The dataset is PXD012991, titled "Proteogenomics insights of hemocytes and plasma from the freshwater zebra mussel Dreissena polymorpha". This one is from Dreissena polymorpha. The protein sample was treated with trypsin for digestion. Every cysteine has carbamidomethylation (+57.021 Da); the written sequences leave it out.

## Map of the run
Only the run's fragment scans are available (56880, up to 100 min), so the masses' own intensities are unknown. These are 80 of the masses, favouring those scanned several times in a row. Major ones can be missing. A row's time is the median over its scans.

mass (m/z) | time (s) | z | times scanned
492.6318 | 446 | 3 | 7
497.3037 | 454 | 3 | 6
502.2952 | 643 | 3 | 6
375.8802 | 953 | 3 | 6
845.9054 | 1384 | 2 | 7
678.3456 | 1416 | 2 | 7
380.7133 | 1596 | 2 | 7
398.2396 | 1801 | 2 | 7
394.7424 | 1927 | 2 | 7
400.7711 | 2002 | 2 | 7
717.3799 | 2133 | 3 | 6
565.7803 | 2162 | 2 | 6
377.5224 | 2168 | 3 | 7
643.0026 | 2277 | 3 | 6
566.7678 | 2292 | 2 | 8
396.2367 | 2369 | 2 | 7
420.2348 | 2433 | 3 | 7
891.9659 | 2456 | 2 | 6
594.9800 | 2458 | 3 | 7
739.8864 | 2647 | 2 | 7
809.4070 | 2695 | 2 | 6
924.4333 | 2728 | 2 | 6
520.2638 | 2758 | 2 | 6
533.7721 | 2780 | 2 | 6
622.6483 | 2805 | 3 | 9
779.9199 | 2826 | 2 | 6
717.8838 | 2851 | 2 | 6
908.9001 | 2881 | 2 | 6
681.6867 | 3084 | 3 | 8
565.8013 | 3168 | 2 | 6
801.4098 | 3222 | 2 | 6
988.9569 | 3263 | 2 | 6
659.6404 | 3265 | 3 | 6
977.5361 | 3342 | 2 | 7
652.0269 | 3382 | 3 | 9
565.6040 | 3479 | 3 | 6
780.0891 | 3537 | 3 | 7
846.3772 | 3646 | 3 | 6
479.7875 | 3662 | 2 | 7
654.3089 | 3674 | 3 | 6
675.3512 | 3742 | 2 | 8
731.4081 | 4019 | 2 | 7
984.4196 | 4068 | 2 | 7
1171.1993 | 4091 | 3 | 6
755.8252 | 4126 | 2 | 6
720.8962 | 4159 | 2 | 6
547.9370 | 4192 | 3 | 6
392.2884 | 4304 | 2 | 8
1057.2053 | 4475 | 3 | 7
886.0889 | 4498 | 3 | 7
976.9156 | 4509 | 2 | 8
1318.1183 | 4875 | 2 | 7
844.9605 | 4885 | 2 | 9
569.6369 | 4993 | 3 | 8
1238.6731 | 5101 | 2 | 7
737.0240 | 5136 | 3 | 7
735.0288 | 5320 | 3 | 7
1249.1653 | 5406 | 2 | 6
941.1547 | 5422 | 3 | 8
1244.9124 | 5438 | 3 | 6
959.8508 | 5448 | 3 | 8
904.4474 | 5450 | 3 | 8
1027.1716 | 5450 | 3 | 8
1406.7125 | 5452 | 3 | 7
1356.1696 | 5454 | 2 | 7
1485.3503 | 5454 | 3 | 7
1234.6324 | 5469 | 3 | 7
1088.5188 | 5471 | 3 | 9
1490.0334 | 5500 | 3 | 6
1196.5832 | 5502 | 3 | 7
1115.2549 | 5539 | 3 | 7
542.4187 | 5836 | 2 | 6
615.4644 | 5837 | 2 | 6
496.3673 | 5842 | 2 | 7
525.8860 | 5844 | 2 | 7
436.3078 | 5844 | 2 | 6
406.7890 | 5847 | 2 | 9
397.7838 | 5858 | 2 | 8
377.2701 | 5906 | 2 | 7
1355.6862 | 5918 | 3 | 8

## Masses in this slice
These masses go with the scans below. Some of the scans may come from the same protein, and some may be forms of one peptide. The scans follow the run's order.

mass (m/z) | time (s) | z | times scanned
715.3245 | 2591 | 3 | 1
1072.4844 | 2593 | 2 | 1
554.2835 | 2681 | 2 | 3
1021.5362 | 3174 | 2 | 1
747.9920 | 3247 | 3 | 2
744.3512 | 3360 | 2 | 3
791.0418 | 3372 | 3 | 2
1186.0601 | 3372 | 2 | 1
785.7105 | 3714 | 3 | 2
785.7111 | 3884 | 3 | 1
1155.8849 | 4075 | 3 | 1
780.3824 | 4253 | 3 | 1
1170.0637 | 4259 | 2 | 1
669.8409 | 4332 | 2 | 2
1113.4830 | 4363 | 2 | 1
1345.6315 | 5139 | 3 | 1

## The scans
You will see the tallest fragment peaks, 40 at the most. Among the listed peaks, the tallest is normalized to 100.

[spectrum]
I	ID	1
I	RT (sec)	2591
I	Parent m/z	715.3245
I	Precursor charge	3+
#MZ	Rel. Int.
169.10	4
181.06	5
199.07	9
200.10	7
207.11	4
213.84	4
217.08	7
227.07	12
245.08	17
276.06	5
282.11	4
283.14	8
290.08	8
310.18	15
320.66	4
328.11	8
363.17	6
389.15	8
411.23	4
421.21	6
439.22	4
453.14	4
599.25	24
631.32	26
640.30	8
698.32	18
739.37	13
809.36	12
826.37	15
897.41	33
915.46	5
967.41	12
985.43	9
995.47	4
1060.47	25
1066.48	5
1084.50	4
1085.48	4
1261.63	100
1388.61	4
Suggested sequence: EDTPANKDNVYAQVCEYK
Confidence: near certain, 99%
Ions assigned: 169.10 int(PA), 200.10 int(AQ), 217.08 a2, 227.07 b2-H2O, 245.08 b2, 283.14 int(PAN), 290.08 int(CE), 310.18 y2, 328.11 b3-H2O, 363.17 int(YAQ), 389.15 int(VCE), 411.23 int(PANK), 421.21 y3-H2O, 439.22 y3, 453.14 int(CEY), 599.25 y4, 640.30 int(PANKDN), 698.32 y5, 809.36 y6-NH3, 826.37 y6, 897.41 y7, 967.41 b9-H2O, 985.43 b9, 1060.47 y8, 1066.48 b10-H2O, 1084.50 b10, 1388.61 y11

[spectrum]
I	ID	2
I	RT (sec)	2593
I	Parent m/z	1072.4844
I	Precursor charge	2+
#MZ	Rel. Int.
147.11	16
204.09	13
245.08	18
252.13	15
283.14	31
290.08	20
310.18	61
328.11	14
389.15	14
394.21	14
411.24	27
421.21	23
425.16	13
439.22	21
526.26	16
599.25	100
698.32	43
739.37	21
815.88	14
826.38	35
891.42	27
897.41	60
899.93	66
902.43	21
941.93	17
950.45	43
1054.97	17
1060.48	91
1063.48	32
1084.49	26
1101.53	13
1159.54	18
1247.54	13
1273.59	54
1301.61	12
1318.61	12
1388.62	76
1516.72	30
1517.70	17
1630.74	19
The same neutral mass as scan 1, at another charge and at about the same time. The peaks in common include that scan's y2, y3, y4, y5, y6, y7, y8 and y11.
Suggested sequence: EDTPANKDNVYAQVCEYK
Confidence: near certain, 99%
Ions assigned: 147.11 y1, 245.08 b2, 283.14 int(PAN), 290.08 int(CE), 310.18 y2, 328.11 b3-H2O, 389.15 int(VCE), 411.24 int(PANK), 421.21 y3-H2O, 425.16 b4-H2O, 439.22 y3, 526.26 int(PANKD), 599.25 y4, 698.32 y5, 815.88 y13 2+, 826.38 y6, 897.41 y7, 899.93 y15 2+, 941.93 y16-NH3 2+, 950.45 y16 2+, 1060.48 y8, 1063.48 parent-H2O 2+, 1084.49 b10, 1159.54 y9, 1247.54 b11, 1273.59 y10, 1388.62 y11, 1516.72 y12, 1630.74 y13

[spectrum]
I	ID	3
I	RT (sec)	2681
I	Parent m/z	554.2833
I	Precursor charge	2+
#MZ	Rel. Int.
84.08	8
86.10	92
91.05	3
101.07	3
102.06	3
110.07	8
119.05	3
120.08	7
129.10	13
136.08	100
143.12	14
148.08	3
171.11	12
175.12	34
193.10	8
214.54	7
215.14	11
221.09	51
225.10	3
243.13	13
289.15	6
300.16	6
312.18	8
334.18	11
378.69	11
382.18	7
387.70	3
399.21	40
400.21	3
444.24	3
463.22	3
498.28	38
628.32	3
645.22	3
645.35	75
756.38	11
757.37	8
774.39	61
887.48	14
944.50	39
Suggested sequence: YGLEFVSHR
Confidence: near certain, 99%
Ions assigned: 86.10 immonium L/I, 102.06 immonium E, 110.07 immonium H, 120.08 immonium F, 136.08 immonium Y, 143.12 int(GL-CO), 171.11 int(GL), 175.12 y1, 193.10 a2, 215.14 int(LE-CO), 221.09 b2, 225.10 int(SH), 243.13 int(LE), 300.16 int(GLE), 312.18 y2, 334.18 b3, 378.69 y6-H2O 2+, 382.18 y3-NH3, 387.70 y6 2+, 399.21 y3, 444.24 y7 2+, 463.22 b4, 498.28 y4, 628.32 y5-NH3, 645.35 y5, 756.38 y6-H2O, 757.37 y6-NH3, 774.39 y6, 887.48 y7, 944.50 y8

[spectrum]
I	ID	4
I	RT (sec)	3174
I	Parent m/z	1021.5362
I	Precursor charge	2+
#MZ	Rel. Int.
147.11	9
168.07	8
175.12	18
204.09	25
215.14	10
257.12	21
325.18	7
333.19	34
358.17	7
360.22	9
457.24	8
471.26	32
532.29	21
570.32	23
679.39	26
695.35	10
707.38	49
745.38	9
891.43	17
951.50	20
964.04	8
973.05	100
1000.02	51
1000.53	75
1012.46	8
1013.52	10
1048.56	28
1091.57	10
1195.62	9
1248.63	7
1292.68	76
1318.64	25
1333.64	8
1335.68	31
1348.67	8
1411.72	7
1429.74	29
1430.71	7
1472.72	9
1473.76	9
Suggested sequence: ITQQVHPFPK[Carbamyl]QYAQWK
Confidence: likely, 70%
Ions assigned: 147.11 y1, 215.14 b2, 325.18 b3-H2O, 333.19 y2, 358.17 int(TQQ), 457.24 int(TQQV), 471.26 b4, 532.29 y4, 570.32 b5, 679.39 a6, 695.35 y5, 707.38 b6, 951.50 b8, 1048.56 b9, 1091.57 y8, 1318.64 y10-NH3, 1335.68 y10, 1472.72 y11

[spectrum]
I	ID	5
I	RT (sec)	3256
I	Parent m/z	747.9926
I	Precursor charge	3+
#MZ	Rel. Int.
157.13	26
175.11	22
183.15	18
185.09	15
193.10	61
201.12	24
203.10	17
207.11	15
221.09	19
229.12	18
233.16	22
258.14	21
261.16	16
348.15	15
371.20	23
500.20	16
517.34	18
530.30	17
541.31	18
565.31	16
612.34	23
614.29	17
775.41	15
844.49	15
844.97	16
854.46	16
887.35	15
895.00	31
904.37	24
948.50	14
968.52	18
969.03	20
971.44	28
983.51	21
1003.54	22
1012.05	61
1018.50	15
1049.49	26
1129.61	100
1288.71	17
Suggested sequence: TTYAM[Oxidation]VFDTM[Oxidation]CNYAGLHSK
Confidence: very likely, 90%
Ions assigned: 175.11 a2, 185.09 b2-H2O, 203.10 b2, 348.15 b3-H2O, 371.20 y3, 541.31 y5, 612.34 y6, 775.41 y7, 1049.49 y9

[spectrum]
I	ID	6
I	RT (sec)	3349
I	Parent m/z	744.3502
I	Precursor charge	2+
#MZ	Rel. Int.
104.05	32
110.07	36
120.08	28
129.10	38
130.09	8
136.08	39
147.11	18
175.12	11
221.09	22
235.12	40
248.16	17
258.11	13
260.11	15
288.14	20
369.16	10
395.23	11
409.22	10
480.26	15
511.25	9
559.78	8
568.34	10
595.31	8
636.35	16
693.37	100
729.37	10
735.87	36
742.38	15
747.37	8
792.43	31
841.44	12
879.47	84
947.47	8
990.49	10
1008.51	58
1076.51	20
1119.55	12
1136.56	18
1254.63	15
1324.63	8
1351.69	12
Suggested sequence: YGMQESVGGVASFR
Confidence: near certain, 99%
Ions assigned: 104.05 immonium M, 120.08 immonium F, 136.08 immonium Y, 175.12 y1, 221.09 b2, 258.11 int(QE), 260.11 int(MQ), 409.22 y3, 480.26 y4, 559.78 y11-H2O 2+, 636.35 y6, 693.37 y7, 792.43 y8, 879.47 y9, 990.49 y10-H2O, 1008.51 y10, 1119.55 y11-NH3, 1136.56 y11, 1324.63 y13

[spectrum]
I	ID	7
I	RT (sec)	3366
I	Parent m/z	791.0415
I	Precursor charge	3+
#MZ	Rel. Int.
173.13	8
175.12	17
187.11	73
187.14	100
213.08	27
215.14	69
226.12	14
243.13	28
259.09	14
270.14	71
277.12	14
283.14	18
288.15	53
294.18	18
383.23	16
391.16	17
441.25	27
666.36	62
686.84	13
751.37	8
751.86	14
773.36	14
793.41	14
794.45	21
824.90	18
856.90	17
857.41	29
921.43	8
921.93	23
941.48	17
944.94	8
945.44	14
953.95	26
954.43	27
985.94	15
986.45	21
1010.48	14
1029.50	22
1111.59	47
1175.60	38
Suggested sequence: SVTLEEFENM[Oxidation]PHM[Oxidation]KPQFFK
Confidence: near certain, 99%
Ions assigned: 187.11 b2, 187.14 int(TL-CO), 215.14 int(TL), 226.12 int(PQ), 243.13 int(LE), 259.09 int(EE), 270.14 b3-H2O, 277.12 int(EF), 288.15 b3, 294.18 y2, 383.23 b4-H2O, 391.16 int(FEN), 441.25 y3, 666.36 y5, 794.45 y6, 824.90 y13-CH4SO 2+, 856.90 y13 2+, 857.41 y13 2+ M+1, 921.43 y14 2+, 941.48 y7, 985.94 y15 2+, 986.45 y15 2+ M+1, 1175.60 y9

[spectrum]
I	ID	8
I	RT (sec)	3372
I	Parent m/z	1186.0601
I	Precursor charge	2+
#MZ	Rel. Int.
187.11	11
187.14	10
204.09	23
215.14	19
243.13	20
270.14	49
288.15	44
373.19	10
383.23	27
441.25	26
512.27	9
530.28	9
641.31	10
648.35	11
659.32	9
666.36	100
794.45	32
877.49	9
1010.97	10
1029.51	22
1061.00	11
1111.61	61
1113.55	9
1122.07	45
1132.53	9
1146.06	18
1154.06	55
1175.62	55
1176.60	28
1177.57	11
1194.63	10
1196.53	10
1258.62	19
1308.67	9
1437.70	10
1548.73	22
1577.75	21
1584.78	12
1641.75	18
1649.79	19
The same neutral mass as scan 7, in a different charge state and at about the same time. The peaks in common include scan 7's b2, b3, y3, y5, y6 and y9.
Suggested sequence: SVTLEEFENM[Oxidation]PHM[Oxidation]KPQFFK
Confidence: very likely, 90%
Ions assigned: 187.11 b2, 187.14 int(TL-CO), 215.14 int(TL), 243.13 int(LE), 270.14 b3-H2O, 288.15 b3, 373.19 int(PQF), 383.23 b4-H2O, 441.25 y3, 512.27 b5-H2O, 530.28 b5, 641.31 b6-H2O, 659.32 b6, 666.36 y5, 794.45 y6, 877.49 y7-CH4SO, 1111.61 y9-CH4SO, 1154.06 parent-CH4SO 2+, 1175.62 y9, 1196.53 b10, 1641.75 b14-CH4SO

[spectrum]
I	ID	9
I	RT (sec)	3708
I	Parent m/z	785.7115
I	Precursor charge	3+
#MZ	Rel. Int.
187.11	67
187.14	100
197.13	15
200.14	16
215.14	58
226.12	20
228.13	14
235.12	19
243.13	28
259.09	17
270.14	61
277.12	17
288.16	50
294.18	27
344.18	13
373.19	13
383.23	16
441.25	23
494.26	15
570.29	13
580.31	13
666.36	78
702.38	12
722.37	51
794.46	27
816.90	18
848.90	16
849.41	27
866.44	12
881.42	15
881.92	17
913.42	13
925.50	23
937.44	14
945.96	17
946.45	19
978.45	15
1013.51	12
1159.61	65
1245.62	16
Relative to scan 7, this peptide measures about 15.99 Da lighter. Shared peaks include that scan's b2, b3, y2, y3, y5 and y6. Shifted by that mass, divided by the ion's charge: that scan's y7 to 925.50, y9 to 1159.61, y13 2+ to 848.90, y14 2+ to 913.42.
Suggested sequence: SVTLEEFENM[Oxidation]PHMKPQFFK
Confidence: near certain, 99%
Ions assigned: 187.11 b2, 187.14 int(TL-CO), 197.13 int(TL-H2O), 215.14 int(TL), 226.12 int(PQ), 235.12 int(PH), 243.13 int(LE), 270.14 b3-H2O, 277.12 int(EF), 288.16 b3, 294.18 y2, 344.18 int(TLE), 373.19 int(PQF), 383.23 b4-H2O, 441.25 y3, 494.26 int(PHMK), 580.31 y9 2+, 666.36 y5, 794.46 y6, 816.90 y13-CH4SO 2+, 848.90 y13 2+, 849.41 y13 2+ M+1, 881.42 y14-CH4SO 2+, 881.92 y14-CH4SO 2+ M+1, 913.42 y14 2+, 925.50 y7, 1159.61 y9

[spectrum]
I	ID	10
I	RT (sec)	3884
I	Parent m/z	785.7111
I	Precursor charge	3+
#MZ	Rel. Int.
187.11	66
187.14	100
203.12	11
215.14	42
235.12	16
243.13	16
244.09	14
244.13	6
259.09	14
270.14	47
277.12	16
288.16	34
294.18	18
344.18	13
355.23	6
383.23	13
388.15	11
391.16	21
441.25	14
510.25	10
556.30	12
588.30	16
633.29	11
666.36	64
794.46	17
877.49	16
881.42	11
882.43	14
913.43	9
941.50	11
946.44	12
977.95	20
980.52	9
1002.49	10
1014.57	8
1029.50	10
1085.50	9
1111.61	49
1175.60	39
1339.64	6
Same precursor as scan 9, but 3 min later. A modification may sit on another residue here, which would move the fragments between the two sites. Recurring here: that scan's b2, b3, y2, y3, y5, y6 and y14 2+.
Suggested sequence: SVTLEEFENMPHM[Oxidation]KPQFFK
Confidence: near certain, 99%
Ions assigned: 187.11 b2, 187.14 int(TL-CO), 215.14 int(TL), 235.12 int(PH), 243.13 int(LE), 244.09 int(EN), 259.09 int(EE), 270.14 b3-H2O, 277.12 int(EF), 288.16 b3, 294.18 y2, 344.18 int(TLE), 383.23 b4-H2O, 391.16 int(FEN), 441.25 y3, 510.25 int(PHM[Oxidation]K), 556.30 y9-CH4SO 2+, 588.30 y9 2+, 666.36 y5, 794.46 y6, 877.49 y7-CH4SO, 881.42 y14-CH4SO 2+, 913.43 y14 2+, 941.50 y7, 977.95 y15 2+, 1111.61 y9-CH4SO, 1175.60 y9

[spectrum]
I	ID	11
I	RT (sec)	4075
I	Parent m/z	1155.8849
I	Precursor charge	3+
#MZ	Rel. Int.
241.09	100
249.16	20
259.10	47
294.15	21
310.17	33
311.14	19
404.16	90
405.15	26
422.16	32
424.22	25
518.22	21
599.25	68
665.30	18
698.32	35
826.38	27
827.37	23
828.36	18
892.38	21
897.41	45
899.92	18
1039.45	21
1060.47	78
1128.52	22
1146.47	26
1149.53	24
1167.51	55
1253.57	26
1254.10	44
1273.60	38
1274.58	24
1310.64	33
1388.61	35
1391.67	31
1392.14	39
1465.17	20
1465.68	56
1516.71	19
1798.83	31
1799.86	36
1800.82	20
Suggested sequence: NGSYIFYIYAKEDTPANKDNVYAQVCEYK picked at isotope +2
Confidence: near certain, 99%
Ions assigned: 241.09 b3-H2O, 259.10 b3, 310.17 y2, 311.14 int(FY), 404.16 b4-H2O, 405.15 b4-NH3, 422.16 b4, 424.22 int(YIF), 518.22 b5-NH3, 599.25 y4, 665.30 b6-NH3, 698.32 y5, 826.38 y6, 827.37 b7-H2O, 828.36 b7-NH3, 897.41 y7, 899.92 y15 2+, 1060.47 y8, 1149.53 parent-NH3 3+, 1253.57 y21 2+, 1273.60 y10, 1310.64 b23-H2O 2+, 1388.61 y11, 1391.67 y23 2+, 1465.17 y24 2+, 1465.68 y24 2+ M+1, 1516.71 y12, 1798.83 y15

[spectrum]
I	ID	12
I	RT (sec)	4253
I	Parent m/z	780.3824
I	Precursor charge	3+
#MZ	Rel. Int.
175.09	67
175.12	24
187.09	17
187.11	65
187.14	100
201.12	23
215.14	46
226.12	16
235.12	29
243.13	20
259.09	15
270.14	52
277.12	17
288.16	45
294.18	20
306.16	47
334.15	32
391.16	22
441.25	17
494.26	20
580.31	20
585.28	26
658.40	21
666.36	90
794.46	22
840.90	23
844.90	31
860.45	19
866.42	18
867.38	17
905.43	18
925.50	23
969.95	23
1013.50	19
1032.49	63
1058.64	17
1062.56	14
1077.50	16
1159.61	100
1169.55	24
Relative to scan 10, the neutral mass is about 15.99 Da lighter. Recurring here: scan 10's b2, b3, y2, y3, y5 and y6. Shifted by that mass, divided by the ion's charge: scan 10's y7 to 925.50, y9 to 1159.61, y9 2+ to 580.31, y14 2+ to 905.43, y15 2+ to 969.95.
Suggested sequence: SVTLEEFENMPHMKPQFFK
Confidence: near certain, 99%
Ions assigned: 187.11 b2, 187.14 int(TL-CO), 201.12 int(VT), 215.14 int(TL), 226.12 int(PQ), 235.12 int(PH), 243.13 int(LE), 270.14 b3-H2O, 277.12 int(EF), 288.16 b3, 294.18 y2, 391.16 int(FEN), 441.25 y3, 494.26 int(PHMK), 580.31 y9 2+, 666.36 y5, 794.46 y6, 840.90 y13 2+, 905.43 y14 2+, 925.50 y7, 969.95 y15 2+, 1062.56 y8, 1159.61 y9

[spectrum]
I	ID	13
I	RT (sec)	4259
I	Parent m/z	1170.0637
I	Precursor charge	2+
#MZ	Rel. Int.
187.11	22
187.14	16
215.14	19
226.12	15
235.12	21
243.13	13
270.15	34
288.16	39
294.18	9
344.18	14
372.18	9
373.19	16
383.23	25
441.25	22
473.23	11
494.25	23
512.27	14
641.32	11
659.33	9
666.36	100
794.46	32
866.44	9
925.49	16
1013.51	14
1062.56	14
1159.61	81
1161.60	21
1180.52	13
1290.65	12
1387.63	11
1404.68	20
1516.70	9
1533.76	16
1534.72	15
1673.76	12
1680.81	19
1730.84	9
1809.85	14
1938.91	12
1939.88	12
The same neutral mass as scan 12, in a different charge state and at about the same time. Recurring here: that scan's b3, y2, y3, y5, y6, y7, y8 and y9.
Suggested sequence: SVTLEEFENMPHMKPQFFK
Confidence: near certain, 99%
Ions assigned: 187.11 b2, 187.14 int(TL-CO), 215.14 int(TL), 226.12 int(PQ), 235.12 int(PH), 243.13 int(LE), 270.15 b3-H2O, 288.16 b3, 294.18 y2, 344.18 int(TLE), 372.18 int(LEE), 373.19 int(PQF), 383.23 b4-H2O, 441.25 y3, 473.23 int(TLEE), 494.25 int(PHMK), 512.27 b5-H2O, 641.32 b6-H2O, 659.33 b6, 666.36 y5, 794.46 y6, 925.49 y7, 1062.56 y8, 1159.61 y9, 1180.52 b10, 1290.65 y10, 1404.68 y11, 1516.70 y12-NH3, 1533.76 y12, 1673.76 b14, 1680.81 y13, 1809.85 y14, 1938.91 y15

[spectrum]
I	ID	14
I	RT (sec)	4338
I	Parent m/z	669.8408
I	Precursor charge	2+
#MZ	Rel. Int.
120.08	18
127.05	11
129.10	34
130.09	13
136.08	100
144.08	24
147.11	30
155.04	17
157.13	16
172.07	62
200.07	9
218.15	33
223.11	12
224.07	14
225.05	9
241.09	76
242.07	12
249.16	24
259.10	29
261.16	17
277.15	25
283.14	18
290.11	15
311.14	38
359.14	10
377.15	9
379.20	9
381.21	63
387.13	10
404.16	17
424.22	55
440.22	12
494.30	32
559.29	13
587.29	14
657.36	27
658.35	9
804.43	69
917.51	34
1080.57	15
Suggested sequence: NGSYIFYIYAK
Confidence: near certain, 99%
Ions assigned: 120.08 immonium F, 129.10 y1-H2O, 130.09 y1-NH3, 136.08 immonium Y, 144.08 a2, 147.11 y1, 155.04 b2-NH3, 172.07 b2, 218.15 y2, 241.09 b3-H2O, 242.07 b3-NH3, 249.16 int(YI-CO), 259.10 b3, 261.16 int(IF), 277.15 int(YI), 283.14 int(FY-CO), 311.14 int(FY), 381.21 y3, 404.16 b4-H2O, 424.22 int(YIF), 440.22 int(YIY), 494.30 y4, 587.29 int(YIFY), 657.36 y5, 804.43 y6, 917.51 y7, 1080.57 y8

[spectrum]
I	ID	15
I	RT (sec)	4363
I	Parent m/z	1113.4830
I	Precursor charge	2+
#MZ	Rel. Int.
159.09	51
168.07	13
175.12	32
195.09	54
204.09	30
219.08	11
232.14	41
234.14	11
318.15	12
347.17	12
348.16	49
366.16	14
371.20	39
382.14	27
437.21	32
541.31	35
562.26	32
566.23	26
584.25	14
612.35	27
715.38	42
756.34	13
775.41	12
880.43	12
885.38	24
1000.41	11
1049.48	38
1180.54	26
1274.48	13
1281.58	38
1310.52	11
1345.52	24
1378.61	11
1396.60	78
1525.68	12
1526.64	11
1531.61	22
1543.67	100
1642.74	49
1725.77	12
Against scan 5, the neutral mass is about 16.00 Da lighter. Recurring here: that scan's y3, y5, y6, y7 and y9.
Suggested sequence: TTYAM[Oxidation]VFDTMCNYAGLHSK
Confidence: near certain, 99%
Ions assigned: 219.08 int(AM[Oxidation]), 234.14 y2, 318.15 int(AM[Oxidation]V), 348.16 b3-H2O, 371.20 y3, 382.14 int(YAM[Oxidation]), 437.21 b4, 541.31 y5, 566.23 b5-H2O, 612.35 y6, 775.41 y7, 1049.48 y9, 1281.58 y11, 1396.60 y12, 1526.64 y13-NH3, 1543.67 y13, 1642.74 y14, 1725.77 y15-CH4SO

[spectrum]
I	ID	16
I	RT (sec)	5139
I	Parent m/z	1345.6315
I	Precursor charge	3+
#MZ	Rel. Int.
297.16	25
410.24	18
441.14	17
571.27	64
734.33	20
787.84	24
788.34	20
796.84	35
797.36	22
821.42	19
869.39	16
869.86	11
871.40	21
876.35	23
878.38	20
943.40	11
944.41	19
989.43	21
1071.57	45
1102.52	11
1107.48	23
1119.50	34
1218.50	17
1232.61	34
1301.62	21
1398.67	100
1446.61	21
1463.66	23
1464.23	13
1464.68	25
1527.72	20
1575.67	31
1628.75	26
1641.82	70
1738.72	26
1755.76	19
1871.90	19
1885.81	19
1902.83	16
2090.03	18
Suggested sequence: QATTEEFHYQLDEYFFLTEPAQLIFTHYPDDPK picked at isotope +1
Confidence: very likely, 90%
Ions assigned: 297.16 int(PAQ), 410.24 int(PAQL), 571.27 y5, 734.33 y6, 787.84 b13-H2O 2+, 788.34 b13-NH3 2+, 796.84 b13 2+, 821.42 y14 2+, 869.39 b14-H2O 2+, 869.86 b14-NH3 2+, 871.40 y7, 878.38 b14 2+, 943.40 b15-NH3 2+, 944.41 b8, 1107.48 b9, 1119.50 y9, 1218.50 b10-NH3, 1232.61 y10, 1446.61 b12-NH3, 1463.66 b12, 1464.23 y24 2+, 1464.68 b12 M+1, 1575.67 b13-NH3, 1641.82 y14, 1738.72 b14-NH3, 1755.76 b14, 1871.90 y16, 1885.81 b15-NH3, 1902.83 b15

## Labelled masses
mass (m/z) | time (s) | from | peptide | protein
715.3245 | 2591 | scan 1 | EDTPANKDNVYAQVCEYK | Transglutaminase-like domain-containing protein (A0A9D4EVQ6)
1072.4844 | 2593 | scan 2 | EDTPANKDNVYAQVCEYK | Transglutaminase-like domain-containing protein (A0A9D4EVQ6)
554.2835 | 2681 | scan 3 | YGLEFVSHR | Transglutaminase-like domain-containing protein (A0A9D4EVQ6)
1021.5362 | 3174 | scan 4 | ITQQVHPFPK[Carbamyl]QYAQWK (uncertain) | Transglutaminase-like domain-containing protein (A0A9D4EVQ6), if the peptide is right
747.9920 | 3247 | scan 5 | TTYAM[Oxidation]VFDTM[Oxidation]CNYAGLHSK | Transglutaminase-like domain-containing protein (A0A9D4EVQ6)
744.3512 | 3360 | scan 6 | YGMQESVGGVASFR | Transglutaminase-like domain-containing protein (A0A9D4EVQ6)
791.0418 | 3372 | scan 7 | SVTLEEFENM[Oxidation]PHM[Oxidation]KPQFFK | Transglutaminase-like domain-containing protein (A0A9D4EVQ6)
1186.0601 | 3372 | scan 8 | SVTLEEFENM[Oxidation]PHM[Oxidation]KPQFFK | Transglutaminase-like domain-containing protein (A0A9D4EVQ6)
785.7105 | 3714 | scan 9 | SVTLEEFENM[Oxidation]PHMKPQFFK | Transglutaminase-like domain-containing protein (A0A9D4EVQ6)
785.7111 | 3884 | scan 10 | SVTLEEFENMPHM[Oxidation]KPQFFK | Transglutaminase-like domain-containing protein (A0A9D4EVQ6)
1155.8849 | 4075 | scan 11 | NGSYIFYIYAKEDTPANKDNVYAQVCEYK picked at isotope +2 | Transglutaminase-like domain-containing protein (A0A9D4EVQ6)
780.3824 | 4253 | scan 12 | SVTLEEFENMPHMKPQFFK | Transglutaminase-like domain-containing protein (A0A9D4EVQ6)
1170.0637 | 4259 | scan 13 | SVTLEEFENMPHMKPQFFK | Transglutaminase-like domain-containing protein (A0A9D4EVQ6)
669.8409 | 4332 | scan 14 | NGSYIFYIYAK | Transglutaminase-like domain-containing protein (A0A9D4EVQ6)
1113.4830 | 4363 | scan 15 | TTYAM[Oxidation]VFDTMCNYAGLHSK | Transglutaminase-like domain-containing protein (A0A9D4EVQ6)
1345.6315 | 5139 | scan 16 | QATTEEFHYQLDEYFFLTEPAQLIFTHYPDDPK picked at isotope +1 | Transglutaminase-like domain-containing protein (A0A9D4EVQ6)

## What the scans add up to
- Scans 1, 2, 3, 5, 6, 7, 8, 9, 10, 11, 12, 13, 14, 15 and 16: 8 peptides of Transglutaminase-like domain-containing protein (DPMN_165243, A0A9D4EVQ6). These scans cover residues 719-737, 788-820, 827-854, 900-913 and 919-947 of its 1299 residues. Scan 4 may belong here too.